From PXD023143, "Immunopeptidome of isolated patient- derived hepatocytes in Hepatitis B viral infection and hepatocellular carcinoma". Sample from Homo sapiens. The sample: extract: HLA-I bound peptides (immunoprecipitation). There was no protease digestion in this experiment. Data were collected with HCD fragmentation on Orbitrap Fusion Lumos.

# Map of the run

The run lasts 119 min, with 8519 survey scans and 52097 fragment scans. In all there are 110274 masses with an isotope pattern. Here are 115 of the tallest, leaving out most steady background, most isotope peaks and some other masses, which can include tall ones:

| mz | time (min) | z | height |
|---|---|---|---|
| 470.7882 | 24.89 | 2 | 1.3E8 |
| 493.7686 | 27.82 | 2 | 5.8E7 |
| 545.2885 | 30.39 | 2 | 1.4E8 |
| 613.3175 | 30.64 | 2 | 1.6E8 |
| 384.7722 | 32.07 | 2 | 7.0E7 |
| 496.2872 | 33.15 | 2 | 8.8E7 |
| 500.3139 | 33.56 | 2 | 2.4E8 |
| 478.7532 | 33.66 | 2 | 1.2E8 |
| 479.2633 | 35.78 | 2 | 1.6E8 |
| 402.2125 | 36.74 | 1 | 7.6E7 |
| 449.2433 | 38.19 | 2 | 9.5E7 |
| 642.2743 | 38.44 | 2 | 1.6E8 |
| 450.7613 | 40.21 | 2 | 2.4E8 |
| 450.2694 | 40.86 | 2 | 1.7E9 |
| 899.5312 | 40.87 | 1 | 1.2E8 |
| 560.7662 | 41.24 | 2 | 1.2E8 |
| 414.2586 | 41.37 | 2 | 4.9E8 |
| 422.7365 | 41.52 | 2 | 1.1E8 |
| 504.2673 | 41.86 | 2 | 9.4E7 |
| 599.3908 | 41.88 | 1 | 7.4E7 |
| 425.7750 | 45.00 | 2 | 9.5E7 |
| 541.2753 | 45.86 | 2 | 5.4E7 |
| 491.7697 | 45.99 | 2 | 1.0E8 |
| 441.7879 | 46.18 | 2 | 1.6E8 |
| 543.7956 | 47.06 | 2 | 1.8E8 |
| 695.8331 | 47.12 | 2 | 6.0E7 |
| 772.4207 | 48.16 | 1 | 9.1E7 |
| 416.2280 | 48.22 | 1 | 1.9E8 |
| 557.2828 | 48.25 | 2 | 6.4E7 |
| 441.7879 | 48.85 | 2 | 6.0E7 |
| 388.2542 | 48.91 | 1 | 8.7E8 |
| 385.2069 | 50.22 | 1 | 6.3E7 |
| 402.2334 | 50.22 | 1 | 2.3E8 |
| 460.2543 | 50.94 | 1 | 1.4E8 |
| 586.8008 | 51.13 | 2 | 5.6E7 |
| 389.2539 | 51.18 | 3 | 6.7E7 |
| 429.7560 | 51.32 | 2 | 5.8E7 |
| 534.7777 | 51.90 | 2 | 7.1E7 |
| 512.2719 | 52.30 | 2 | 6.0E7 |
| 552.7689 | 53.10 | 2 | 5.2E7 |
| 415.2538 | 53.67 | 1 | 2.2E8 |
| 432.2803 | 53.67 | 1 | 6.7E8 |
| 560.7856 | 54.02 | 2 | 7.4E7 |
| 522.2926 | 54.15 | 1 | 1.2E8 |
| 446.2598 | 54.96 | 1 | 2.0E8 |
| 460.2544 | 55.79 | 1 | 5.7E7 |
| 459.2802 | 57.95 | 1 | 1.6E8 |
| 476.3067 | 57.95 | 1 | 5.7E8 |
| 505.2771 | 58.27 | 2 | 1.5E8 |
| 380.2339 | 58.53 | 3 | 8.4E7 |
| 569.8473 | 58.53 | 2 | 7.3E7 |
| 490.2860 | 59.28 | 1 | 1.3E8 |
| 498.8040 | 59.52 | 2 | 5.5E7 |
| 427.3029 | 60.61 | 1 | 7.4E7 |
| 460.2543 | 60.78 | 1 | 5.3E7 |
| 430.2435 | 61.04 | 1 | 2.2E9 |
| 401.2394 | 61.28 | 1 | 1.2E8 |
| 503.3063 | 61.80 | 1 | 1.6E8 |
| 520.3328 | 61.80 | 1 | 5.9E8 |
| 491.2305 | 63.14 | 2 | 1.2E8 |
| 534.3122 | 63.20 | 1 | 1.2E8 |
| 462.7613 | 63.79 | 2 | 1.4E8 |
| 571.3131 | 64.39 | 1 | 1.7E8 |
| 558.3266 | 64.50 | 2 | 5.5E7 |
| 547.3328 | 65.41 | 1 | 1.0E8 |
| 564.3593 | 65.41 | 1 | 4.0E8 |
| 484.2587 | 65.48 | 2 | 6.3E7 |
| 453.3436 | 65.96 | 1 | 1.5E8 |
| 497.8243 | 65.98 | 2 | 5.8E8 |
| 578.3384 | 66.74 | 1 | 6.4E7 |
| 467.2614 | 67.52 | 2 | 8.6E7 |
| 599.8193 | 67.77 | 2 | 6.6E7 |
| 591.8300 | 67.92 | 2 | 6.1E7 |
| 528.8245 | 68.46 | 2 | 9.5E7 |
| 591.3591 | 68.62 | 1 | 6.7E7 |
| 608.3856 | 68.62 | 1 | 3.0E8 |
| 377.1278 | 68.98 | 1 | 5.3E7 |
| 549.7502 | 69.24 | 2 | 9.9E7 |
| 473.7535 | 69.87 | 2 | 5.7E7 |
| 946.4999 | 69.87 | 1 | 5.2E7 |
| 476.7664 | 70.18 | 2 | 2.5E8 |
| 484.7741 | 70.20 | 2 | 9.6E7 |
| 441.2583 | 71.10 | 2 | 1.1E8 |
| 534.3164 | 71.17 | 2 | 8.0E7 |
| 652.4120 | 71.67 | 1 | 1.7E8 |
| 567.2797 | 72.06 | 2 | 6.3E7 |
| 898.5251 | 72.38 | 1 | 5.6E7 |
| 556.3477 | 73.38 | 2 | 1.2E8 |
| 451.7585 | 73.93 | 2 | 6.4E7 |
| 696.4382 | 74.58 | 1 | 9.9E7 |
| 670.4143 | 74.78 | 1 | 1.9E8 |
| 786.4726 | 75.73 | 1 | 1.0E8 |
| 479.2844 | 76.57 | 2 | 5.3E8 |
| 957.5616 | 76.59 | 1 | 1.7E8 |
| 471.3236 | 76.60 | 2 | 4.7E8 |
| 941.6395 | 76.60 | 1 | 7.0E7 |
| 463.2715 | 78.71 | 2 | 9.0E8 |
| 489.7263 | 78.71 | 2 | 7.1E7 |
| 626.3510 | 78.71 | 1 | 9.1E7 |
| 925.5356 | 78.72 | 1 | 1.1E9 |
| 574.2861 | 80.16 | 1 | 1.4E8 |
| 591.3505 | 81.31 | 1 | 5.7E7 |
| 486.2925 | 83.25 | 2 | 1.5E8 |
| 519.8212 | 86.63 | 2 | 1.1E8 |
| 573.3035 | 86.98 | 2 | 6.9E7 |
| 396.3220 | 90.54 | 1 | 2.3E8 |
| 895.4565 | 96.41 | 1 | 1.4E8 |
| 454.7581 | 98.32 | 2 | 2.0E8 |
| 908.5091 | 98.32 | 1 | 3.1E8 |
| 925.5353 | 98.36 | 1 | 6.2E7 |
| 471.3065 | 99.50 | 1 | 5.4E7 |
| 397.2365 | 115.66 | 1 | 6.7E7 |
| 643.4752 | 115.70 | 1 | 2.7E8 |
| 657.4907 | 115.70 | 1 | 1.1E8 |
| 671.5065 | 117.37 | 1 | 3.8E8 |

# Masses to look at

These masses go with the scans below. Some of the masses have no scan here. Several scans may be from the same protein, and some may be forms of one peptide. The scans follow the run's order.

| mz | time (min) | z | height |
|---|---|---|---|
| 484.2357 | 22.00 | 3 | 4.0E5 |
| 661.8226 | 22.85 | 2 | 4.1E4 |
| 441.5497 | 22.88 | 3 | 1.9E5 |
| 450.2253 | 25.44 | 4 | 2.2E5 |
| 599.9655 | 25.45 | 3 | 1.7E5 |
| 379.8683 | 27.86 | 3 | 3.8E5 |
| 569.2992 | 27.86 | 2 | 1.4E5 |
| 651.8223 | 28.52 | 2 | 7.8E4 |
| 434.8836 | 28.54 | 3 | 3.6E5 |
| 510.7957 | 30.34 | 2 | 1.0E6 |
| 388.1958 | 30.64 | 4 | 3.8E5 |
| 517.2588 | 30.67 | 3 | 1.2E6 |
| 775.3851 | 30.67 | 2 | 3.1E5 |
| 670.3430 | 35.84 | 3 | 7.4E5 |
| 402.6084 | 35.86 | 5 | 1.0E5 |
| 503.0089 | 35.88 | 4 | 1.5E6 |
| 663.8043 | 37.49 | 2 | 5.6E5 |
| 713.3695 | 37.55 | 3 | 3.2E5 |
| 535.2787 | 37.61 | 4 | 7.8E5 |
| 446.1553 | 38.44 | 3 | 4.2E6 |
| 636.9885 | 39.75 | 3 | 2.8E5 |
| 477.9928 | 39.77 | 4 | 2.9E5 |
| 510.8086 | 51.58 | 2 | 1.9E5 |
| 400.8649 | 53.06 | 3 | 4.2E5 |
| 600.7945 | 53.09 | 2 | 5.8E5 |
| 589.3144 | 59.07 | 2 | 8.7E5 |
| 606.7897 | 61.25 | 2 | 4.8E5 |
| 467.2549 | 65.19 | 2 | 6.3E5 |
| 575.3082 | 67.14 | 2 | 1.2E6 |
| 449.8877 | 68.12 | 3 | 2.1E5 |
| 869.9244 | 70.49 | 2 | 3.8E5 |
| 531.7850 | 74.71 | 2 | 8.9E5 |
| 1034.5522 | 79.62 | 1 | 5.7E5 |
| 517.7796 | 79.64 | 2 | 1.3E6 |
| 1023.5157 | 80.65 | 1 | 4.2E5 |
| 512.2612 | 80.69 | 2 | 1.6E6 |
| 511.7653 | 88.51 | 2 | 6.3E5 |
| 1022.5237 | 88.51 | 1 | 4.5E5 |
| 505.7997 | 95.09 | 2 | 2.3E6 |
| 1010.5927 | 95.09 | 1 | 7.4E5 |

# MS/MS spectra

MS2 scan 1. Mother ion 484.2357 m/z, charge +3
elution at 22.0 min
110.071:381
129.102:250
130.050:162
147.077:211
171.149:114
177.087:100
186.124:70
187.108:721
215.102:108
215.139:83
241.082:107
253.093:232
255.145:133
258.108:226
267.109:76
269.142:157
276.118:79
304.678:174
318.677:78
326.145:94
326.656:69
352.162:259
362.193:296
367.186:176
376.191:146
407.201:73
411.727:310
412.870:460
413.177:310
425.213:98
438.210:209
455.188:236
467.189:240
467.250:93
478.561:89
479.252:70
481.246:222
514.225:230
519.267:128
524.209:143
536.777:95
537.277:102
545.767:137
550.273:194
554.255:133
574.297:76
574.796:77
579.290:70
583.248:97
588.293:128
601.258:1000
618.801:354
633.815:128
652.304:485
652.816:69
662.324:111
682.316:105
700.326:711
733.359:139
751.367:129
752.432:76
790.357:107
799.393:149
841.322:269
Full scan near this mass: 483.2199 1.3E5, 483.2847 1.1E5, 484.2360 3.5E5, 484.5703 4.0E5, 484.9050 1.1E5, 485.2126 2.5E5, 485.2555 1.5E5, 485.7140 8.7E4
Ion assignments: 147.077: y_1 +Q, 276.118: y_2 +E, 413.177: y_3 +H, 514.225: y_4 +T, 601.258: y_5 +S, 700.326: y_6 +V, 799.393: y_7 +V, 550.273: y_10++ +DGK, 618.801: y_11++ +H, 412.870: y_11+++, 215.102: b_2 +DV, 352.162: b_3 +H, 467.189: b_4 +D, 524.209: b_5 +G, 652.304: b_6 +K, 326.656: b_6++, 751.367: b_7 +V, 376.191: b_7++, 588.293: b_11++, 652.816: b_12++ +E, 130.050: y_1-NH3, 258.108: y_2-H2O, 583.248: y_5-H2O, 682.316: y_6-H2O, 733.359: b_7-H2O, 367.186: b_7-H2O++, 579.290: b_11-H2O++, 187.108: a_2, 478.561: precursor-NH3+++, 186.124: internal GK, 253.093: internal HD, 267.109: internal HE, 326.145: internal STH, 425.213: internal VSTH, 438.210: internal HDGK, 455.188: internal STHE, 110.071: imm. H
Candidate: DVHDGKVVSTHEQ
Confidence: 99%
Source protein: Keratin, type I cytoskeletal 14 (KRT14, P02533) (or a close relative), a common contaminant

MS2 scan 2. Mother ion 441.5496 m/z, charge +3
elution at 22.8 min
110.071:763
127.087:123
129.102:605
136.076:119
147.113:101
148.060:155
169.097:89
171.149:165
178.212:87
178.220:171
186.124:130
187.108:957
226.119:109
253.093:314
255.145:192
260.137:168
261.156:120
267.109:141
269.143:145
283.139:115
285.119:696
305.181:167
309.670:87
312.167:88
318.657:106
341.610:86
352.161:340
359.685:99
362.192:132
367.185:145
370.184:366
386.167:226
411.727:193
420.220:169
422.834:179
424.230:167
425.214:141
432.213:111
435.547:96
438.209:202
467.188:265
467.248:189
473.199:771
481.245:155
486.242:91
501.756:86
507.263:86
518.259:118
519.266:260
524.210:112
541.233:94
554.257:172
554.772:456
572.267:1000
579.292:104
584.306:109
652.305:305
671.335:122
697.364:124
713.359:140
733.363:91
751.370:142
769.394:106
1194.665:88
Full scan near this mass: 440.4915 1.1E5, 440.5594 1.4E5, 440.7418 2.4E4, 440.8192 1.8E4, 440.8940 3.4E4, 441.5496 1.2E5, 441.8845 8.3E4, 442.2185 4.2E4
Compared with scan 1, this peptide measures about 128.06 Da lighter. Shared peaks include that scan's b_3, b_4, b_5, b_6 and b_7. Moved by the same mass: scan 1's y_2 to 148.060 (y_1 here), y_3 to 285.119 (y_2 here), y_4 to 386.167 (y_3 here), y_5 to 473.199 (y_4 here), y_6 to 572.267 (y_5 here).
Ion assignments: 148.060: y_1 +E, 285.119: y_2 +H, 386.167: y_3 +T, 473.199: y_4 +S, 572.267: y_5 +V, 671.335: y_6 +V, 486.242: y_9++ +DGK, 554.772: y_10++ +H, 370.184: y_10+++, 352.161: b_3 +DVH, 467.188: b_4 +D, 524.210: b_5 +G, 652.305: b_6 +K, 751.370: b_7 +V, 267.109: y_2-H2O, 554.257: y_5-H2O, 420.220: y_8-NH3++, 733.363: b_7-H2O, 367.185: b_7-H2O++, 579.292: b_11-H2O++, 187.108: a_2, 435.547: precursor-H2O+++, 186.124: internal GK, 253.093: internal HD, 425.214: internal VSTH, 438.209: internal HDGK, 110.071: imm. H
Candidate: DVHDGKVVSTHE
Confidence: 99%
Source protein: Keratin, type I cytoskeletal 14 (KRT14, P02533) (or a close relative), a common contaminant

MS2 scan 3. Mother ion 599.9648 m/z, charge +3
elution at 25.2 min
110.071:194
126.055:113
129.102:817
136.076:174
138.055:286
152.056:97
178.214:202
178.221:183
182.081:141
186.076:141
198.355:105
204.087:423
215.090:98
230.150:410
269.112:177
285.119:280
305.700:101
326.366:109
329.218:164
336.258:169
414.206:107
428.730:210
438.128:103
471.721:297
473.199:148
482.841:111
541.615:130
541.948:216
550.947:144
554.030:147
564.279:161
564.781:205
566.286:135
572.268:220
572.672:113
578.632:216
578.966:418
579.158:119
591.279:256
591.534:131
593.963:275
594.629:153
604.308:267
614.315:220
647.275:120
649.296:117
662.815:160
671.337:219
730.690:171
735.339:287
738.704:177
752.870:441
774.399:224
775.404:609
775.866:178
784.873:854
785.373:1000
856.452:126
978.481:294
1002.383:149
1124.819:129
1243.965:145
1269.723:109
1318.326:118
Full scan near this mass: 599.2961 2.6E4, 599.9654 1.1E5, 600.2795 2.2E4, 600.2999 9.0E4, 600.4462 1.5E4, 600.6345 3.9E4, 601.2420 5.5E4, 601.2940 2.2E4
Relative to scan 2, the neutral mass is about 475.25 Da heavier. Shared peaks include scan 2's y_2, y_4, y_5 and y_6.
Ion assignments: 285.119: y_2 +HE, 473.199: y_4 +ST, 572.268: y_5 +V, 671.337: y_6 +V, 856.452: y_8 +GK, 428.730: y_8++, 604.308: y_11++ +VHD, 735.339: y_13++ +M[+15.9949]D, 784.873: y_14++ +V, 566.286: y_15+++ +K, 230.150: b_2 +TK, 329.218: b_3 +V, 591.279: b_5 +M[+15.9949]D, 414.206: b_7++ +VH, 471.721: b_8++ +D, 564.279: b_10++ +GK, 752.870: y_14-CH4SO++, 775.866: y_14-H2O++, 578.632: precursor-CH4SO+++, 593.963: precursor-H2O+++, 110.071: imm. H, 564.781: b_10++ iso1, 578.966: precursor-CH4SO+++ iso1, 785.373: y_14++ iso1
Candidate: TKVM[+15.9949]DVHDGKVVSTHE
Confidence: 99%
Source protein: Keratin, type I cytoskeletal 14 (KRT14, P02533) (or a close relative), a common contaminant

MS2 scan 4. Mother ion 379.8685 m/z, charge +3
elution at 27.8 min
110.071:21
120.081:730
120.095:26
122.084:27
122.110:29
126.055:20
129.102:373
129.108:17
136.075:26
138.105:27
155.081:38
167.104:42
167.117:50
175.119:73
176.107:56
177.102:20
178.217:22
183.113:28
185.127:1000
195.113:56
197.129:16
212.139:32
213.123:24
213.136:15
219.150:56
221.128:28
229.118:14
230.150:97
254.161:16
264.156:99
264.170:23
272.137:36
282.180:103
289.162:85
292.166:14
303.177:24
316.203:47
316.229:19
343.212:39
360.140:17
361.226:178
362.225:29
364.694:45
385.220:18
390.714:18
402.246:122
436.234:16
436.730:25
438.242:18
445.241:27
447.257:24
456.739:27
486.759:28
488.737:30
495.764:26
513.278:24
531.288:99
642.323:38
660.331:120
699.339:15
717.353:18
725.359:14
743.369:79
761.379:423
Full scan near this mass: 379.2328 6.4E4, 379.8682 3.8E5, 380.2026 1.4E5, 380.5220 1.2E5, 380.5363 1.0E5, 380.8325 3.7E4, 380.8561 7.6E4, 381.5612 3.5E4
Ion assignments: 175.119: y_1 +R, 289.162: y_2 +N, 402.246: y_3 +L, 531.288: y_4 +E, 660.331: y_5 +E, 761.379: y_6 +T, 445.241: y_7++ +K, 495.764: y_8++ +T, 272.137: y_2-NH3, 385.220: y_3-NH3, 513.278: y_4-H2O, 642.323: y_5-H2O, 743.369: y_6-H2O, 436.234: y_7-H2O++, 436.730: y_7-NH3++, 486.759: y_8-H2O++, 221.128: a_2, 212.139: internal TK-H2O, 230.150: internal TK, 360.140: internal TEE, 120.081: imm. F
Candidate: FTKTEELNR
Confidence: 99%
Source protein: Keratin, type I cytoskeletal 14 (KRT14, P02533) (or a close relative), a common contaminant

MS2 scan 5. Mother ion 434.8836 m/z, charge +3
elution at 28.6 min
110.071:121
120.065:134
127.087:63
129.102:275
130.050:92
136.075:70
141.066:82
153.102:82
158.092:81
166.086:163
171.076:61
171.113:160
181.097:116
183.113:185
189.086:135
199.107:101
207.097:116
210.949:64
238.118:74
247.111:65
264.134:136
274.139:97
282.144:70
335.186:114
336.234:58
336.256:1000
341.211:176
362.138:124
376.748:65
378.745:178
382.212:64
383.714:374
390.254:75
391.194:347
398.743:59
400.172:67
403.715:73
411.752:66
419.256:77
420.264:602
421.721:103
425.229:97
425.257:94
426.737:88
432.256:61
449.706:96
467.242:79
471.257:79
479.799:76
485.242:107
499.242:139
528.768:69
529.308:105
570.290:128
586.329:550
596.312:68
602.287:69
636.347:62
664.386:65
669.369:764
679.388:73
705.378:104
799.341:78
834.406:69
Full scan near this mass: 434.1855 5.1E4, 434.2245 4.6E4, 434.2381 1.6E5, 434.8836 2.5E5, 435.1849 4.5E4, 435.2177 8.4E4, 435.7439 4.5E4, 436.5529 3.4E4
Ion assignments: 120.065: y_1 +T, 207.097: y_2 +S, 705.378: y_7, 421.721: y_8++ +H, 471.257: y_9++ +V, 528.768: y_10++ +D, 602.287: y_11++ +M[+15.9949], 247.111: b_2 +VM[+15.9949], 362.138: b_3 +D, 449.706: b_8++, 499.242: b_9++ +V, 189.086: y_2-H2O, 570.290: y_11-CH4SO++, 183.113: b_2-CH4SO, 834.406: b_8-CH4SO, 110.071: imm. H
Candidate: VM[+15.9949]DVHDGKVVST
Confidence: 90%
Source protein: Keratin, type I cytoskeletal 14 (KRT14, P02533) (or a close relative), a common contaminant

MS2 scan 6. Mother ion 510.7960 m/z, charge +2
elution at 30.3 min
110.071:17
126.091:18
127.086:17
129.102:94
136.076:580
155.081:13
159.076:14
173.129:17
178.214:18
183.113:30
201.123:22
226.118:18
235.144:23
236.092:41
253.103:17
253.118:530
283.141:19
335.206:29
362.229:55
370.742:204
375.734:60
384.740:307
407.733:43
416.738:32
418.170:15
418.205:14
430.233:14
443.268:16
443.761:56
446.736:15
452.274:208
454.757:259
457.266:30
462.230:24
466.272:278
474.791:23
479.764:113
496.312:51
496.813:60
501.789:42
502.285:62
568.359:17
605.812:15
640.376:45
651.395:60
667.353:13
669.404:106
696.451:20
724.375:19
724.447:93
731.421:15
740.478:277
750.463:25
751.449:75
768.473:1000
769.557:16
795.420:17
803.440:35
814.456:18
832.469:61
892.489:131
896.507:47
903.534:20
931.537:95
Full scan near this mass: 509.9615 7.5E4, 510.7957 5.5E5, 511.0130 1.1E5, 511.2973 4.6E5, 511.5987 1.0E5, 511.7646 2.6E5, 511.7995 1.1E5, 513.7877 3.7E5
Ion assignments: 253.118: y_2 +YA, 892.489: y_8, 568.359: b_5, 669.404: b_6 +T, 335.206: b_6++, 768.473: b_7 +V, 384.740: b_7++, 931.537: b_8 +Y, 466.272: b_8++, 651.395: b_6-H2O, 750.463: b_7-H2O, 751.449: b_7-NH3, 375.734: b_7-H2O++, 457.266: b_8-H2O++, 740.478: a_7, 501.789: precursor-H2O++, 502.285: precursor-NH3++, 173.129: internal TV-CO, 183.113: internal TV-H2O, 201.123: internal TV, 640.376: internal PRVSTV, 136.076: imm. Y
Candidate: KPRVSTVYA
Confidence: 99%
Source protein: Serum paraoxonase/lactonase 3 (PON3, Q15166)

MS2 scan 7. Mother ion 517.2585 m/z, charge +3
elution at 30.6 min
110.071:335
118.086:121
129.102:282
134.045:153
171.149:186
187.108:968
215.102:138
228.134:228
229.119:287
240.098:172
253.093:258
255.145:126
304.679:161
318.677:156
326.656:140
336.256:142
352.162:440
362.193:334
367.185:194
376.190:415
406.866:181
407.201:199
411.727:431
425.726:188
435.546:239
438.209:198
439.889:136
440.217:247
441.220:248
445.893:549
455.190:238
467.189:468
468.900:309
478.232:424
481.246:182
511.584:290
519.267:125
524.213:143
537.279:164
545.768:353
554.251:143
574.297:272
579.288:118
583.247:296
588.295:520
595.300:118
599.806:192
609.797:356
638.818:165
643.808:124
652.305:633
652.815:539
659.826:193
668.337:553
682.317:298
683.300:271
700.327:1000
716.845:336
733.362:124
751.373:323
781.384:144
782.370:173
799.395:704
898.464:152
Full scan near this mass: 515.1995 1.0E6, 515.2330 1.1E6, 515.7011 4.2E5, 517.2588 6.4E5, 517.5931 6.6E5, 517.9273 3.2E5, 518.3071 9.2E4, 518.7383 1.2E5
Compared with scan 1, the neutral mass is about 99.07 Da heavier. Shared peaks include scan 1's b_4, b_5, b_6, b_6++, b_7, b_7++, b_11++ and b_12++. Moved by the same mass, divided by the ion's charge: that scan's y_5 to 700.327 (y_6 here), y_6 to 799.395 (y_7 here), y_7 to 898.464 (y_8 here), y_10++ to 599.806 (y_11++ here), y_11++ to 668.337 (y_12++ here).
Ion assignments: 118.086: y_1 +V, 700.327: y_6, 799.395: y_7 +V, 898.464: y_8 +V, 599.806: y_11++ +DGK, 668.337: y_12++ +H, 445.893: y_12+++, 215.102: b_2 +DV, 352.162: b_3 +H, 467.189: b_4 +D, 524.213: b_5 +G, 652.305: b_6 +K, 326.656: b_6++, 751.373: b_7 +V, 376.190: b_7++, 425.726: b_8++ +V, 588.295: b_11++ +STH, 652.815: b_12++ +E, 716.845: b_13++ +Q, 228.134: y_2-H2O, 229.119: y_2-NH3, 682.317: y_6-H2O, 683.300: y_6-NH3, 781.384: y_7-H2O, 782.370: y_7-NH3, 441.220: y_8-NH3++, 659.826: y_12-NH3++, 733.362: b_7-H2O, 367.185: b_7-H2O++, 579.288: b_11-H2O++, 643.808: b_12-H2O++, 187.108: a_2, 511.584: precursor-NH3+++, 253.093: internal HD, 438.209: internal HDGK, 455.190: internal STHE, 110.071: imm. H
Candidate: DVHDGKVVSTHEQV
Confidence: 99%
Source protein: Keratin, type I cytoskeletal 14 (KRT14, P02533) (or a close relative), a common contaminant

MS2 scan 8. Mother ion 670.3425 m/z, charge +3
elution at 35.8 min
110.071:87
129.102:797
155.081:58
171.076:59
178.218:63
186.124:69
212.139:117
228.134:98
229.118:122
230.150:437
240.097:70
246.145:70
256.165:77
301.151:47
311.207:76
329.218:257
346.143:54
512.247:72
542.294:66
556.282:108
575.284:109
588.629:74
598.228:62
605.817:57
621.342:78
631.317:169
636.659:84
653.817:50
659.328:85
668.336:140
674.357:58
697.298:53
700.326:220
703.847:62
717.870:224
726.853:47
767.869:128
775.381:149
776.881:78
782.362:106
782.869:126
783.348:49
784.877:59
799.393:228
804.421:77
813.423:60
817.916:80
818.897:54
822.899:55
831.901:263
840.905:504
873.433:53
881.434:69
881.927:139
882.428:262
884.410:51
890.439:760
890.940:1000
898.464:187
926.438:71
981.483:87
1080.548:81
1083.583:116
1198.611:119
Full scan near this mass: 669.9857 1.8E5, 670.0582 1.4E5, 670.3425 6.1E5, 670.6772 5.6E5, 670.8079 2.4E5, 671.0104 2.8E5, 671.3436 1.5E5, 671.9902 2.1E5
Against scan 7, this peptide measures about 459.25 Da heavier. Recurring here: that scan's y_6, y_7, y_8 and y_12++. Moved by the same mass, divided by the ion's charge: that scan's b_2 to 674.357 (b_6 here), b_4 to 926.438 (b_8 here), b_6++ to 556.282 (b_10++ here), b_7++ to 605.817 (b_11++ here), b_11++ to 817.916 (b_15++ here).
Ion assignments: 246.145: y_2 +QV, 512.247: y_4 +HE, 700.326: y_6 +ST, 799.393: y_7 +V, 898.464: y_8 +V, 1083.583: y_10 +GK, 542.294: y_10++, 1198.611: y_11 +D, 668.336: y_12++ +H, 717.870: y_13++ +V, 775.381: y_14++ +D, 840.905: y_15++ +M, 890.439: y_16++ +V, 636.659: y_17+++ +K, 230.150: b_2 +TK, 329.218: b_3 +V, 575.284: b_5 +MD, 674.357: b_6 +V, 926.438: b_8 +HD, 556.282: b_10++ +GK, 605.817: b_11++ +V, 817.916: b_15++, 228.134: y_2-H2O, 229.118: y_2-NH3, 782.362: y_7-NH3, 881.434: y_8-NH3, 659.328: y_12-H2O++, 831.901: y_15-H2O++, 881.927: y_16-NH3++, 212.139: b_2-H2O, 311.207: b_3-H2O, 873.433: b_16-H2O++, 186.124: internal GK, 301.151: internal DGK, 346.143: internal VMD, 110.071: imm. H, 882.428: y_16-NH3++ iso1, 890.940: y_16++ iso1
Candidate: TKVMDVHDGKVVSTHEQV
Confidence: 99%
Source protein: Keratin, type I cytoskeletal 14 (KRT14, P02533) (or a close relative), a common contaminant

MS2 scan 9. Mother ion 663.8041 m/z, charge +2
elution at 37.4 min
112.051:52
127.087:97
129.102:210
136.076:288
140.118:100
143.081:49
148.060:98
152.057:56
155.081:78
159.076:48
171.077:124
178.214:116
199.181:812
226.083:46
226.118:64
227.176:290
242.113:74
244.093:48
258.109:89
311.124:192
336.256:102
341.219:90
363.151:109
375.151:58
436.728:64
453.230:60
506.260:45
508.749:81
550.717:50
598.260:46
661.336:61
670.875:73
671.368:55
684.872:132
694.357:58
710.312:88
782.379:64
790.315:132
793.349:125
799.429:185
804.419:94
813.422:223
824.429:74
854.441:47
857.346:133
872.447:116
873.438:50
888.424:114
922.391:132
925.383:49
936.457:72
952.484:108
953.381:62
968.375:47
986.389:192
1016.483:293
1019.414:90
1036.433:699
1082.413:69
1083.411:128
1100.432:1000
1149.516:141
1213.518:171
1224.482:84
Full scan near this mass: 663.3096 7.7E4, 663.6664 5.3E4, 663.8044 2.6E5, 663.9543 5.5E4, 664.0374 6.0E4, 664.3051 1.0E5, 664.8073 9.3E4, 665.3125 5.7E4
Ion assignments: 148.060: y_1 +E, 311.124: y_2 +Y, 710.312: y_5 +RDQ, 857.346: y_6 +M[+15.9949], 986.389: y_7 +E, 1100.432: y_8 +N, 550.717: y_8++, 1213.518: y_9 +L, 227.176: b_2 +IL, 341.219: b_3 +N, 888.424: b_7, 1016.483: b_8 +Q, 508.749: b_8++, 793.349: y_6-CH4SO, 922.391: y_7-CH4SO, 968.375: y_7-H2O, 1036.433: y_8-CH4SO, 1082.413: y_8-H2O, 1083.411: y_8-NH3, 1149.516: y_9-CH4SO, 598.260: y_9-H2O++, 453.230: b_4-NH3, 824.429: b_7-CH4SO, 952.484: b_8-CH4SO, 199.181: a_2, 226.083: internal NE-H2O, 244.093: internal NE, 136.076: imm. Y
Candidate: ILNEM[+15.9949]RDQYE
Confidence: 99%
Source protein: Keratin, type I cytoskeletal 14 (KRT14, P02533) (or a close relative), a common contaminant

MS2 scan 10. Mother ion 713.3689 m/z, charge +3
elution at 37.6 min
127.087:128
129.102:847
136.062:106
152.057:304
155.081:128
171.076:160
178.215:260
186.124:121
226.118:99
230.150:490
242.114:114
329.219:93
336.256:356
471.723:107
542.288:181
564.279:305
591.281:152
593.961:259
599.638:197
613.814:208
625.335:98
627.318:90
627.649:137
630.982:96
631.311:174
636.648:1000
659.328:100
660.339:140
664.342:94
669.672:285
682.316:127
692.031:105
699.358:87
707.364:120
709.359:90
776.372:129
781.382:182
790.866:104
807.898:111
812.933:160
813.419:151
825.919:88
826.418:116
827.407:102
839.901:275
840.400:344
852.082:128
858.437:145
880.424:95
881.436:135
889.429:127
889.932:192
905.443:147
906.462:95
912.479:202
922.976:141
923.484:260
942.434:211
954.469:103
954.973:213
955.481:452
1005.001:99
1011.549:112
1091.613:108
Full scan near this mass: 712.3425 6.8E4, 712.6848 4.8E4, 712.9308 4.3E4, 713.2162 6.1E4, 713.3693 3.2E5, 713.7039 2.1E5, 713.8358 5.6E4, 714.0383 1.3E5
Relative to scan 3, this peptide measures about 340.21 Da heavier. Shared peaks include that scan's b_2, b_3, b_5, b_8++ and b_10++. Shifted by that mass, divided by the ion's charge: that scan's y_2 to 625.335 (y_5 here), y_5 to 912.479 (y_8 here), y_6 to 1011.549 (y_9 here), y_13++ to 905.443 (y_16++ here), y_14++ to 954.973 (y_17++ here).
Ion assignments: 625.335: y_5, 912.479: y_8 +VST, 1011.549: y_9 +V, 905.443: y_16++, 954.973: y_17++ +V, 230.150: b_2 +TK, 329.219: b_3 +V, 591.281: b_5 +M[+15.9949]D, 827.407: b_7 +VH, 942.434: b_8 +D, 471.723: b_8++, 564.279: b_10++ +GK, 613.814: b_11++ +V, 825.919: b_15++, 954.469: b_17++ +EQ, 709.359: y_6-NH3, 922.976: y_17-CH4SO++, 881.436: b_16-H2O++, 707.364: precursor-H2O+++, 826.418: b_15++ iso1, 923.484: y_17-CH4SO++ iso1, 955.481: y_17++ iso1
Candidate: TKVM[+15.9949]DVHDGKVVSTHEQVL
Confidence: 99%
Source protein: Keratin, type I cytoskeletal 14 (KRT14, P02533) (or a close relative), a common contaminant

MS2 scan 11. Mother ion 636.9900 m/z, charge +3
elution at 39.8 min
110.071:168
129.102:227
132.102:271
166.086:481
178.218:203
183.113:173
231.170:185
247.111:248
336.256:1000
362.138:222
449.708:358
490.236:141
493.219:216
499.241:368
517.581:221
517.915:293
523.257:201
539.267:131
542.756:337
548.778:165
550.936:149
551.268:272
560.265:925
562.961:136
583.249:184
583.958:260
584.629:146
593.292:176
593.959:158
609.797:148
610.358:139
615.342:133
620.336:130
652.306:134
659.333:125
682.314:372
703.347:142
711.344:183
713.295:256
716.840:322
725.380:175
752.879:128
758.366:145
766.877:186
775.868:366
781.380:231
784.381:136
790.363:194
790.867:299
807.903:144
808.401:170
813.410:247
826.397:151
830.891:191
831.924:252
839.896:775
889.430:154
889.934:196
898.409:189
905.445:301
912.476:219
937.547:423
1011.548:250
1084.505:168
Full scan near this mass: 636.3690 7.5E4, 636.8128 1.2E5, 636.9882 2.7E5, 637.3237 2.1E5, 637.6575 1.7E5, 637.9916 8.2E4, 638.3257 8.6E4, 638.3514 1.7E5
Relative to scan 10, the neutral mass is about 229.14 Da lighter. Shared peaks include scan 10's y_8, y_9 and y_16++. Moved by the same mass, divided by the ion's charge: scan 10's b_5 to 362.138 (b_3 here), b_8 to 713.295 (b_6 here), b_10++ to 449.708 (b_8++ here), b_11++ to 499.241 (b_9++ here), b_15++ to 711.344 (b_13++ here).
Ion assignments: 132.102: y_1 +L, 231.170: y_2 +V, 813.410: y_7, 912.476: y_8 +V, 1011.548: y_9 +V, 831.924: y_15++, 905.445: y_16++ +M[+15.9949], 247.111: b_2 +VM[+15.9949], 362.138: b_3 +D, 713.295: b_6 +VHD, 898.409: b_8 +GK, 449.708: b_8++, 499.241: b_9++ +V, 548.778: b_10++ +V, 711.344: b_13++ +STH, 775.868: b_14++ +E, 839.896: b_15++ +Q, 889.430: b_16++ +V, 183.113: b_2-CH4SO, 490.236: b_9-H2O++, 830.891: b_15-H2O++, 110.071: imm. H, 889.934: b_16++ iso1
Candidate: VM[+15.9949]DVHDGKVVSTHEQVL
Confidence: 99%
Source protein: Keratin, type I cytoskeletal 14 (KRT14, P02533) (or a close relative), a common contaminant

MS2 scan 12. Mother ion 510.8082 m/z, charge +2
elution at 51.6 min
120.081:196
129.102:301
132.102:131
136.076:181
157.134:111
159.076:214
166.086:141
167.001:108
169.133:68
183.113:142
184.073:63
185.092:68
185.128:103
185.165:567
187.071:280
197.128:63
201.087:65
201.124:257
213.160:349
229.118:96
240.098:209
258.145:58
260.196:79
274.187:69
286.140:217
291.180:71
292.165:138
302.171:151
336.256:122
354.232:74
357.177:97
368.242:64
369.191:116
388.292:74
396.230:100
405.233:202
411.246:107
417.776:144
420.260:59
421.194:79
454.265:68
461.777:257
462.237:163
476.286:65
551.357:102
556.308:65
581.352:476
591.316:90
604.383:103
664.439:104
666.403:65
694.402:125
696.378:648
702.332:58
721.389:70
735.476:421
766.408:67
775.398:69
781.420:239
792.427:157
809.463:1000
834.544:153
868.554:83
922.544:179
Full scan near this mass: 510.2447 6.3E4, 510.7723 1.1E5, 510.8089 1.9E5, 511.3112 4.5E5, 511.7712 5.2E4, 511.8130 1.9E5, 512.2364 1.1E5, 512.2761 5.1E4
Ion assignments: 132.102: y_1 +I, 260.196: y_2 +K, 388.292: y_3 +K, 551.357: y_4 +Y, 664.439: y_5 +L, 735.476: y_6 +A, 368.242: y_6++, 834.544: y_7 +V, 417.776: y_7++, 187.071: b_2 +DA, 286.140: b_3 +V, 357.177: b_4 +A, 159.076: a_2, 258.145: a_3, 420.260: internal YKK, 476.286: internal ALYK, 136.076: imm. Y
Candidate: DAVALYKKI
Confidence: 99%
Source protein: Ras-related protein Rab-20 (RAB20, Q9NX57)

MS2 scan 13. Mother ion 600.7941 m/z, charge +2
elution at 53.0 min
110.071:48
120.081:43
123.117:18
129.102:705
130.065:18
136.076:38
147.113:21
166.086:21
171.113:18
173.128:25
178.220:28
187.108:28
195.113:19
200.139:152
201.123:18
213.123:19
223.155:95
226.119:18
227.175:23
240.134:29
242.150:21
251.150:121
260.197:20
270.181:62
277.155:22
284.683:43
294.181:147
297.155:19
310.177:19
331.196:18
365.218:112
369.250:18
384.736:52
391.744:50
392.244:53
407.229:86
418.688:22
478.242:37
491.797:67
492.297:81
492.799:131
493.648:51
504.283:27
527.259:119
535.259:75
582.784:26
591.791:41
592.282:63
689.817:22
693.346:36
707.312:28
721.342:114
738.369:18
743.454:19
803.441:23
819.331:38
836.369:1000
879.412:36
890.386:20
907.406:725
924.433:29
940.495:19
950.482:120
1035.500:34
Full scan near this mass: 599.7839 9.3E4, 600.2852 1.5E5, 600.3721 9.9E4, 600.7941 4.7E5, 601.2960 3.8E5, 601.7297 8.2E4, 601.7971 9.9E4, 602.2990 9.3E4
Ion assignments: 166.086: y_1 +F, 294.181: y_2 +K, 365.218: y_3 +A, 478.242: b_4, 535.259: b_5 +G, 721.342: b_6 +W, 836.369: b_7 +D, 418.688: b_7++, 907.406: b_8 +A, 1035.500: b_9 +K, 277.155: y_2-NH3, 890.386: b_8-NH3, 693.346: a_6, 879.412: a_8, 591.791: precursor-H2O++, 592.282: precursor-NH3++, 200.139: internal AK, 120.081: imm. F, 136.076: imm. Y
Candidate: RYSAGWDAKF
Confidence: 99%
Source protein: 17-beta-hydroxysteroid dehydrogenase type 6 (HSD17B6, O14756)

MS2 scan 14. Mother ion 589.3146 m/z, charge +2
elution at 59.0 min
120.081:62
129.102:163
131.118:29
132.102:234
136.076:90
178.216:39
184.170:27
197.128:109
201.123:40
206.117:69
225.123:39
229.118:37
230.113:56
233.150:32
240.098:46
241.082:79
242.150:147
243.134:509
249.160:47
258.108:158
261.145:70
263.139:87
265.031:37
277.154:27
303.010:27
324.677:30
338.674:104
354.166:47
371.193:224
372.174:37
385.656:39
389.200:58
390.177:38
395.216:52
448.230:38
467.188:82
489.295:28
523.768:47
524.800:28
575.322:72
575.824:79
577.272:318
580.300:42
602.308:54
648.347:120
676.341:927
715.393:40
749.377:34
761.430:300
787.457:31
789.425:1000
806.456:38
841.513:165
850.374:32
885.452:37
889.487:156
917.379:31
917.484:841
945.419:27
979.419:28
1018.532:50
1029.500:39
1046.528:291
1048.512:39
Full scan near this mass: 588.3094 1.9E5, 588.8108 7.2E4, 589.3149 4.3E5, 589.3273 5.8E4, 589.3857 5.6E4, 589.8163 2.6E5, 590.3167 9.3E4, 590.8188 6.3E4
Ion assignments: 132.102: y_1 +L, 261.145: y_2 +E, 389.200: y_3 +Q, 448.230: b_3 +RYQ, 577.272: b_4 +E, 676.341: b_5 +V, 338.674: b_5++, 789.425: b_6 +I, 395.216: b_6++, 917.484: b_7 +Q, 1046.528: b_8 +E, 523.768: b_8++, 243.134: y_2-H2O, 371.193: y_3-H2O, 372.174: y_3-NH3, 1029.500: b_8-NH3, 648.347: a_5, 761.430: a_6, 889.487: a_7, 1018.532: a_8, 201.123: internal EV-CO, 229.118: internal EV, 230.113: internal QE-CO, 240.098: internal QE-H2O, 242.150: internal IQ, 258.108: internal QE, 136.076: imm. Y
Candidate: RYQEVIQEL
Confidence: 99%
Source protein: Zinc finger FYVE domain-containing protein 26 (ZFYVE26, Q68DK2)

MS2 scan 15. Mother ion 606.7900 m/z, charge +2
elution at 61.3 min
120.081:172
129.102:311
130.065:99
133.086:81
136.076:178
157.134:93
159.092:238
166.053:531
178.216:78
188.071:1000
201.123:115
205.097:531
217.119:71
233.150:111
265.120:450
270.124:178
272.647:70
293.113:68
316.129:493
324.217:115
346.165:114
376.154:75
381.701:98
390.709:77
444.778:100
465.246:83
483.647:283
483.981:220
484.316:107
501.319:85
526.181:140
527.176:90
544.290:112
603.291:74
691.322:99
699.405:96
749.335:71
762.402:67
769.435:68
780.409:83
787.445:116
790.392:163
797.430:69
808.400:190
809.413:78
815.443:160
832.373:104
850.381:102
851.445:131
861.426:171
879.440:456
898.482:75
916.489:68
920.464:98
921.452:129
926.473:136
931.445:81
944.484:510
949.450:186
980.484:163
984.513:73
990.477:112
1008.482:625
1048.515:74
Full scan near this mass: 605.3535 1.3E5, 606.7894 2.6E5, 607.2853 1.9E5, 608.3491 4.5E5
Ion assignments: 205.097: y_1 +W, 920.464: y_7, 293.113: b_2 +EY, 808.400: b_6, 879.440: b_7 +A, 1008.482: b_8 +E, 316.129: y_2-H2O, 544.290: b_4-H2O, 272.647: b_4-H2O++, 691.322: b_5-H2O, 346.165: b_5-H2O++, 790.392: b_6-H2O, 815.443: b_7-CH4SO, 861.426: b_7-H2O, 944.484: b_8-CH4SO, 990.477: b_8-H2O, 265.120: a_2, 780.409: a_6, 851.445: a_7, 980.484: a_8, 136.076: imm. Y, 159.092: imm. W
Candidate: EYIRM[+15.9949]VAEW
Confidence: 99%
Source protein: E3 ubiquitin-protein ligase Itchy homolog (ITCH, Q96J02)

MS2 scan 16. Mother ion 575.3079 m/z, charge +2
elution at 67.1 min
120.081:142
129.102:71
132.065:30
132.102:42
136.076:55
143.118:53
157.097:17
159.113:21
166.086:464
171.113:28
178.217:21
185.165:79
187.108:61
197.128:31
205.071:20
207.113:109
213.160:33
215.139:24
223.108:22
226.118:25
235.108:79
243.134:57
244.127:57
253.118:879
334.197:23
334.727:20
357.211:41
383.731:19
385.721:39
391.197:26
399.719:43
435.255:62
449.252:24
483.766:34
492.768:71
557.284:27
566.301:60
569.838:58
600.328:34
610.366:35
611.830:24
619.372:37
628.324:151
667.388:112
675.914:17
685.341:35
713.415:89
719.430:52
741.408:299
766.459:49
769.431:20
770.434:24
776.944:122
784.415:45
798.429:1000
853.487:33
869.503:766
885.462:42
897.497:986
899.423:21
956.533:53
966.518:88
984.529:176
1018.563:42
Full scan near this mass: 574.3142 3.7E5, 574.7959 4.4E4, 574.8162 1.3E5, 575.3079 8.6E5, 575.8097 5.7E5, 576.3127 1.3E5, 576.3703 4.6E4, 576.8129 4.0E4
Ion assignments: 166.086: y_1 +F, 253.118: y_2 +S, 1018.563: y_10, 557.284: b_5, 628.324: b_6 +A, 741.408: b_7 +L, 798.429: b_8 +G, 399.719: b_8++, 897.497: b_9 +V, 449.252: b_9++, 984.529: b_10 +S, 492.768: b_10++, 235.108: y_2-H2O, 391.197: y_4-H2O, 966.518: b_10-H2O, 483.766: b_10-H2O++, 600.328: a_6, 713.415: a_7, 770.434: a_8, 869.503: a_9, 956.533: a_10, 566.301: precursor-H2O++, 129.102: internal GV-CO, 143.118: internal LG-CO, 157.097: internal GV, 159.113: internal VS-CO, 171.113: internal LG, 187.108: internal VS, 226.118: internal TAA-H2O, 244.127: internal TAA, 357.211: internal TAAL, 610.366: internal PRTAAL, 120.081: imm. F
Candidate: MPRTAALGVSF
Confidence: 99%
Source protein: Adenylate cyclase type 7 (ADCY7, P51828)

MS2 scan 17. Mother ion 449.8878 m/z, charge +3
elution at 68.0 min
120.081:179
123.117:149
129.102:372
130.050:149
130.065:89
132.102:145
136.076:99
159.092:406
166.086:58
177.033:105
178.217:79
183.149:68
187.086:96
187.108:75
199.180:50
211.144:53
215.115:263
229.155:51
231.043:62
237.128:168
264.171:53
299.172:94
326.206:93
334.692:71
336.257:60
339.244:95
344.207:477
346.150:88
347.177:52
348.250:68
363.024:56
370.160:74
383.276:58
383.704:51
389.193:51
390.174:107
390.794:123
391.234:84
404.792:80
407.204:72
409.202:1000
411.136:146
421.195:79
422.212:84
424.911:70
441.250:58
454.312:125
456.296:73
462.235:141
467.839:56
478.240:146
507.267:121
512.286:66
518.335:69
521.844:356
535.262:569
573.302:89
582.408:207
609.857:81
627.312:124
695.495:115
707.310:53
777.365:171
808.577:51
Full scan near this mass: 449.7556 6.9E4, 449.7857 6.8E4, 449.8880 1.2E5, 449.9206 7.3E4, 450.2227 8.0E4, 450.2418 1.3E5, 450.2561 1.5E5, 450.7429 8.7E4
Relative to scan 13, this peptide measures about 147.07 Da heavier. The peaks in common include that scan's b_4, b_5 and y_1. Moved by the same mass: scan 13's y_2 to 441.250 (y_3 here), y_3 to 512.286 (y_4 here).
Ion assignments: 166.086: y_1 +F, 441.250: y_3 +KF, 512.286: y_4 +A, 627.312: y_5 +D, 407.204: b_3 +RYS, 478.240: b_4 +A, 535.262: b_5 +G, 389.193: b_3-H2O, 390.174: b_3-NH3, 507.267: a_5, 462.235: internal DAKF, 120.081: imm. F, 136.076: imm. Y, 159.092: imm. W
Candidate: RYSAGWDAKFF
Confidence: 99%
Source protein: 17-beta-hydroxysteroid dehydrogenase type 6 (HSD17B6, O14756)

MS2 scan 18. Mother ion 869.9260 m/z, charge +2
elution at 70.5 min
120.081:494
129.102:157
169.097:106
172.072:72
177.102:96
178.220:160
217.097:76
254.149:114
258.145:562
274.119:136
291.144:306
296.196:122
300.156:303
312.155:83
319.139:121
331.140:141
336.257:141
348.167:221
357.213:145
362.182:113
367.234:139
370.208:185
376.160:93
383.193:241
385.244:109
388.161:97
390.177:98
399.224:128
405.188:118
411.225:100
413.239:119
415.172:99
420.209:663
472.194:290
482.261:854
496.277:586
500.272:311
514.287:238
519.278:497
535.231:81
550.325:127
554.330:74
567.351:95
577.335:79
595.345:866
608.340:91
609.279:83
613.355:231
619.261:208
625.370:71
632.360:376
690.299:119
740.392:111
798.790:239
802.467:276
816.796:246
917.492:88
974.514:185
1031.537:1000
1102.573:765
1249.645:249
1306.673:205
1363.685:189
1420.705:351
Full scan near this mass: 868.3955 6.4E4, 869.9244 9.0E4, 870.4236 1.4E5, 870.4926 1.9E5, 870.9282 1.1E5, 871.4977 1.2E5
Ion assignments: 420.209: y_4, 519.278: y_5 +V, 632.360: y_6 +L, 802.467: y_8 +GL, 917.492: y_9 +D, 974.514: y_10 +G, 1031.537: y_11 +G, 1102.573: y_12 +A, 1249.645: y_13 +F, 1306.673: y_14 +G, 1363.685: y_15 +G, 1420.705: y_16 +G, 172.072: b_3 +GGG, 319.139: b_4 +F, 376.160: b_5 +G, 129.102: y_1-H2O, 258.145: y_2-H2O, 415.172: b_6-H2O, 472.194: b_7-H2O, 619.261: b_8-H2O, 690.299: b_9-H2O, 291.144: a_4, 348.167: a_5, 357.213: internal LVGS, 399.224: internal DGLL, 120.081: imm. F
Candidate: GGGFGGGFAGGDGLLVGSEK
Confidence: 99%
Source protein: Keratin, type I cytoskeletal 14 (KRT14, P02533) (or a close relative), a common contaminant

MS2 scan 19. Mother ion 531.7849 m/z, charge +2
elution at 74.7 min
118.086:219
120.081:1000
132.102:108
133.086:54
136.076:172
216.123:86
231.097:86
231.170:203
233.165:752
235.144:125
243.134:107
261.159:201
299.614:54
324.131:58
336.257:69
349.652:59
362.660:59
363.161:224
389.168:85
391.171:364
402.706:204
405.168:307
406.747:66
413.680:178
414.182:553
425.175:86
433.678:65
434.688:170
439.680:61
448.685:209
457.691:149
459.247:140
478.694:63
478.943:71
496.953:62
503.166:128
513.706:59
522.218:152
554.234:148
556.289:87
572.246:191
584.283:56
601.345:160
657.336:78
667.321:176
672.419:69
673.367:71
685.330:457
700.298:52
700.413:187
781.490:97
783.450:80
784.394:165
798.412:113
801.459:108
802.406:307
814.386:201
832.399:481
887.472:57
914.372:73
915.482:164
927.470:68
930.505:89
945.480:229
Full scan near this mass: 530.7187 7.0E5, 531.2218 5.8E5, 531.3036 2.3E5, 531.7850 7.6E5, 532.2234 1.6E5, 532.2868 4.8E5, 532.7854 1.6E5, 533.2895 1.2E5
Ion assignments: 118.086: y_1 +V, 231.170: y_2 +L, 673.367: y_6, 802.406: y_7 +E, 261.159: b_2 +FL, 584.283: b_5 +EGH, 685.330: b_6 +T, 832.399: b_7 +F, 945.480: b_8 +L, 784.394: y_7-H2O, 667.321: b_6-H2O, 814.386: b_7-H2O, 927.470: b_8-H2O, 233.165: a_2, 556.289: a_5, 657.336: a_6, 243.134: internal LE, 324.131: internal EGH, 425.175: internal EGHT, 120.081: imm. F
Candidate: FLEGHTFLV
Confidence: 99%
Source protein: Coagulation factor VIII (F8, P00451)

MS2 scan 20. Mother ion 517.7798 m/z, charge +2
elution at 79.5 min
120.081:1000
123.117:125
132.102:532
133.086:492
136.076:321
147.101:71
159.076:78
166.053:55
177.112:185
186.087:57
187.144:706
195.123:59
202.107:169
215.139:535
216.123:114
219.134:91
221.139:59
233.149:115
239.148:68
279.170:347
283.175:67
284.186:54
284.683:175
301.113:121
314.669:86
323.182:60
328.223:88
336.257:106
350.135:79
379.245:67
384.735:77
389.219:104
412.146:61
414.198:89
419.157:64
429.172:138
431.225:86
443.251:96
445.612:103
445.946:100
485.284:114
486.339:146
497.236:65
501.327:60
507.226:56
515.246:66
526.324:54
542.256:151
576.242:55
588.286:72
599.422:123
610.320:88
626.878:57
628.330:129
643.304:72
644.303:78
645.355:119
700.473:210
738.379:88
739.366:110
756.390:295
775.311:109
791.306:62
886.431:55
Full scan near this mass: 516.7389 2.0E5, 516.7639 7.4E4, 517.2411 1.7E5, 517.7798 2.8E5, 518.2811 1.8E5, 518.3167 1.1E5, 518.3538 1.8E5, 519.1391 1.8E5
Ion assignments: 132.102: y_1 +L, 279.170: y_2 +F, 215.139: b_2 +TL, 328.223: b_3 +I, 443.251: b_4 +D, 628.330: b_6 +GQ, 756.390: b_7 +Q, 389.219: y_3-H2O, 610.320: b_6-H2O, 738.379: b_7-H2O, 739.366: b_7-NH3, 886.431: b_8-NH3, 187.144: a_2, 186.087: internal GQ, 301.113: internal DGQ, 414.198: internal IDGQ, 429.172: internal DGQQ, 120.081: imm. F
Candidate: TLIDGQQFL
Confidence: 99%
Source protein: Exocyst complex component 3-like protein (EXOC3L1, Q86VI1)

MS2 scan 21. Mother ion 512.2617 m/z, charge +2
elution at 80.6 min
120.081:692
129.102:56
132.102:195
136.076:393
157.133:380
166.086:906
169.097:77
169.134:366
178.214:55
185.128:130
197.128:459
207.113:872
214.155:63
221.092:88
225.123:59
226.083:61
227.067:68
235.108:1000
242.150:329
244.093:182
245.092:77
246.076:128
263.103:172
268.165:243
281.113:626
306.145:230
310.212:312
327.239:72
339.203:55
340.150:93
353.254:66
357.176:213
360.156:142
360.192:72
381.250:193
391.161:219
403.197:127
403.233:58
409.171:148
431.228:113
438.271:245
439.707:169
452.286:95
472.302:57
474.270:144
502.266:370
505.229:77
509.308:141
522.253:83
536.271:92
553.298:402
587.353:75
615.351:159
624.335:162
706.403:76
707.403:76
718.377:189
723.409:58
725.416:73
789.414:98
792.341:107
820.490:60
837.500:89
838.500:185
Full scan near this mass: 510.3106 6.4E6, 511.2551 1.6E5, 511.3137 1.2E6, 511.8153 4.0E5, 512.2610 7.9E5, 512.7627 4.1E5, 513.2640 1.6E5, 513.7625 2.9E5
Ion assignments: 166.086: y_1 +F, 281.113: y_2 +D, 409.171: y_3 +Q, 522.253: y_4 +L, 718.377: y_6 +PV, 789.414: y_7 +A, 235.108: b_2 +AY, 306.145: b_3 +A, 403.197: b_4 +P, 502.266: b_5 +V, 615.351: b_6 +L, 263.103: y_2-H2O, 391.161: y_3-H2O, 505.229: y_4-NH3, 207.113: a_2, 474.270: a_5, 587.353: a_6, 169.097: internal AP, 169.134: internal PV-CO, 197.128: internal PV, 214.155: internal LQ-CO, 242.150: internal LQ, 244.093: internal QD, 268.165: internal APV, 310.212: internal PVL, 357.176: internal LQD, 381.250: internal APVL, 431.228: internal YAPV, 438.271: internal PVLQ, 553.298: internal PVLQD, 120.081: imm. F, 136.076: imm. Y
Candidate: AYAPVLQDF
Confidence: 99%
Source protein: Coagulation factor VIII (F8, P00451)

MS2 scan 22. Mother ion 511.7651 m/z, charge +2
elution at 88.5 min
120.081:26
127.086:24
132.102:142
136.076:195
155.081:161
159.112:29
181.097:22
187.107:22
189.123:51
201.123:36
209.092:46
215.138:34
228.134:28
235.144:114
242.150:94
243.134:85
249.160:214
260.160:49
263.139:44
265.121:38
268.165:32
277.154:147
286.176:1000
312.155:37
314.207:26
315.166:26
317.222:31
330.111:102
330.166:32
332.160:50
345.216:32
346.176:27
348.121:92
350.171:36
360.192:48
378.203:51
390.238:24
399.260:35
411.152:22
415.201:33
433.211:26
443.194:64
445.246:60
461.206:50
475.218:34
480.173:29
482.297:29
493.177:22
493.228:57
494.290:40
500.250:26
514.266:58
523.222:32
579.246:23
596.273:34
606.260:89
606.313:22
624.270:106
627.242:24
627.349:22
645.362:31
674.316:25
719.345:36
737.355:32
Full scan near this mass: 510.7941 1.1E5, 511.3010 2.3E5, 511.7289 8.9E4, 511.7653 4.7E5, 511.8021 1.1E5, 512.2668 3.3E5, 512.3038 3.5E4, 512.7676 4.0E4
Ion assignments: 132.102: y_1 +L, 189.123: y_2 +G, 286.176: y_3 +P, 399.260: y_4 +L, 277.154: b_2 +YI, 523.222: b_4 +MD, 624.270: b_5 +T, 737.355: b_6 +L, 268.165: y_3-H2O, 482.297: y_5-H2O, 606.260: b_5-H2O, 719.345: b_6-H2O, 249.160: a_2, 596.273: a_5, 127.086: internal PG-CO, 155.081: internal PG, 215.138: internal TL, 312.155: internal DTL-H2O, 330.111: internal MDT-H2O, 330.166: internal DTL, 348.121: internal MDT, 461.206: internal IMDT, 136.076: imm. Y
Candidate: YIMDTLPGL
Confidence: 99%
Source protein: Coagulation factor VIII (F8, P00451)

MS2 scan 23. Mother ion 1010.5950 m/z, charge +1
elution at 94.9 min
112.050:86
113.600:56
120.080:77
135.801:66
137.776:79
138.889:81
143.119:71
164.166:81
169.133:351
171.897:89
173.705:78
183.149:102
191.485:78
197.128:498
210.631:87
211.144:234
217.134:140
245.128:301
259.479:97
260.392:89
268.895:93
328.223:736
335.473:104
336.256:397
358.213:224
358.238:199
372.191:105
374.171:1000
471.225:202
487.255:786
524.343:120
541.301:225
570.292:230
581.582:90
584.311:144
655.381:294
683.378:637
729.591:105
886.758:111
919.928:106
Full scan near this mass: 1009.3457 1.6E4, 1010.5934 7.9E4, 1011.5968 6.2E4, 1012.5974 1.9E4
Ion assignments: 328.223: y_3 +PVI, 524.343: y_5 +PV, 211.144: b_2 +LP, 358.213: b_3 +F, 487.255: b_4 +E, 584.311: b_5 +P, 683.378: b_6 +V, 183.149: a_2, 655.381: a_6, 374.171: internal PFE, 471.225: internal PFEP, 570.292: internal PFEPV, 120.080: imm. F
Candidate: LPFEPVPVI
Confidence: 99%
Source protein: Leucine--tRNA ligase, cytoplasmic (LARS1, Q9P2J5)

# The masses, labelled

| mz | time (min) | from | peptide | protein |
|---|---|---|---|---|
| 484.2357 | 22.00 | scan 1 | DVHDGKVVSTHEQ | KRT14 (or a close relative), a contaminant |
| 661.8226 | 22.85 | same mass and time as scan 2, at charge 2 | DVHDGKVVSTHE | KRT14 (or a close relative), a contaminant |
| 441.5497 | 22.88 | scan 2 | DVHDGKVVSTHE | KRT14 (or a close relative), a contaminant |
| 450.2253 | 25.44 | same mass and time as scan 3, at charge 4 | TKVM[+15.9949]DVHDGKVVSTHE | KRT14 (or a close relative), a contaminant |
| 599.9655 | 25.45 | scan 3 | TKVM[+15.9949]DVHDGKVVSTHE | KRT14 (or a close relative), a contaminant |
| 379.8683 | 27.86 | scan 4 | FTKTEELNR | KRT14 (or a close relative), a contaminant |
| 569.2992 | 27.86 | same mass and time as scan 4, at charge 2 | FTKTEELNR | KRT14 (or a close relative), a contaminant |
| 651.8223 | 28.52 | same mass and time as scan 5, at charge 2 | VM[+15.9949]DVHDGKVVST | KRT14 (or a close relative), a contaminant |
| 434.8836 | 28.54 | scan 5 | VM[+15.9949]DVHDGKVVST | KRT14 (or a close relative), a contaminant |
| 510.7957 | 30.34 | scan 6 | KPRVSTVYA | PON3 |
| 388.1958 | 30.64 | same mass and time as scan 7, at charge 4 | DVHDGKVVSTHEQV | KRT14 (or a close relative), a contaminant |
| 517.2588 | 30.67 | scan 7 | DVHDGKVVSTHEQV | KRT14 (or a close relative), a contaminant |
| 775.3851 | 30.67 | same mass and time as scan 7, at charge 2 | DVHDGKVVSTHEQV | KRT14 (or a close relative), a contaminant |
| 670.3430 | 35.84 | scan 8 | TKVMDVHDGKVVSTHEQV | KRT14 (or a close relative), a contaminant |
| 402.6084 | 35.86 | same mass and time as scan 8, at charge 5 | TKVMDVHDGKVVSTHEQV | KRT14 (or a close relative), a contaminant |
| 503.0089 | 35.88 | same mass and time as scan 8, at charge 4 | TKVMDVHDGKVVSTHEQV | KRT14 (or a close relative), a contaminant |
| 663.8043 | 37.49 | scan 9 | ILNEM[+15.9949]RDQYE | KRT14 (or a close relative), a contaminant |
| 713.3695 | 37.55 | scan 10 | TKVM[+15.9949]DVHDGKVVSTHEQVL | KRT14 (or a close relative), a contaminant |
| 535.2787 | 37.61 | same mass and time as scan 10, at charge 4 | TKVM[+15.9949]DVHDGKVVSTHEQVL | KRT14 (or a close relative), a contaminant |
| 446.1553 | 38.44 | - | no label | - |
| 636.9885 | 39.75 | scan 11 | VM[+15.9949]DVHDGKVVSTHEQVL | KRT14 (or a close relative), a contaminant |
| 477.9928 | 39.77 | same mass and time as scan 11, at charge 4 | VM[+15.9949]DVHDGKVVSTHEQVL | KRT14 (or a close relative), a contaminant |
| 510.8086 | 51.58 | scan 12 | DAVALYKKI | RAB20 |
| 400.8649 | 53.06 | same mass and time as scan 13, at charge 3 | RYSAGWDAKF | HSD17B6 |
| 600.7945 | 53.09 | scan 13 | RYSAGWDAKF | HSD17B6 |
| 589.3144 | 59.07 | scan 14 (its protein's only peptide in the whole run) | RYQEVIQEL | ZFYVE26 (rests on one peptide) |
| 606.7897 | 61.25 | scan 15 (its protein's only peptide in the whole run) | EYIRM[+15.9949]VAEW | ITCH (rests on one peptide) |
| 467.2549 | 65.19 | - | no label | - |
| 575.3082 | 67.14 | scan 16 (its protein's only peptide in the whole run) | MPRTAALGVSF | ADCY7 (rests on one peptide) |
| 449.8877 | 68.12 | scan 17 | RYSAGWDAKFF | HSD17B6 |
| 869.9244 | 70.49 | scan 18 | GGGFGGGFAGGDGLLVGSEK | KRT14 (or a close relative), a contaminant |
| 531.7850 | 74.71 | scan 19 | FLEGHTFLV | F8 |
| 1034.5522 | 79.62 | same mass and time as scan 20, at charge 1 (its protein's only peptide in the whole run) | TLIDGQQFL | EXOC3L1 (rests on one peptide) |
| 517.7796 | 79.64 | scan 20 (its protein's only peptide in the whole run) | TLIDGQQFL | EXOC3L1 (rests on one peptide) |
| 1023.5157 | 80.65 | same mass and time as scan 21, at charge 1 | AYAPVLQDF | F8 |
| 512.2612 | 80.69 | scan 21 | AYAPVLQDF | F8 |
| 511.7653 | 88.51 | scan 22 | YIMDTLPGL | F8 |
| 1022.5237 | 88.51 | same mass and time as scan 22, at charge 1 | YIMDTLPGL | F8 |
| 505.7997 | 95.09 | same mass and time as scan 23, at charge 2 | LPFEPVPVI | LARS1 |
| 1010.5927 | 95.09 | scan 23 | LPFEPVPVI | LARS1 |

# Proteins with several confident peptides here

- Scans 1, 2, 3, 4, 5, 7, 8, 9, 10, 11 and 18: 11 peptides of Keratin, type I cytoskeletal 14 (KRT14, P02533), a common contaminant. These scans cover residues 97-116, 283-292, 307-315 and 450-468 of its 472 residues. 1 of the peptides could also come from a close relative.
- Scans 13 and 17: 2 peptides of 17-beta-hydroxysteroid dehydrogenase type 6 (HSD17B6, O14756). These scans cover residues 280-290 of its 317 residues.
- Scans 19, 21 and 22: 3 peptides of Coagulation factor VIII (F8, P00451). These scans cover residues 289-297, 1262-1270 and 1943-1951 of its 2351 residues.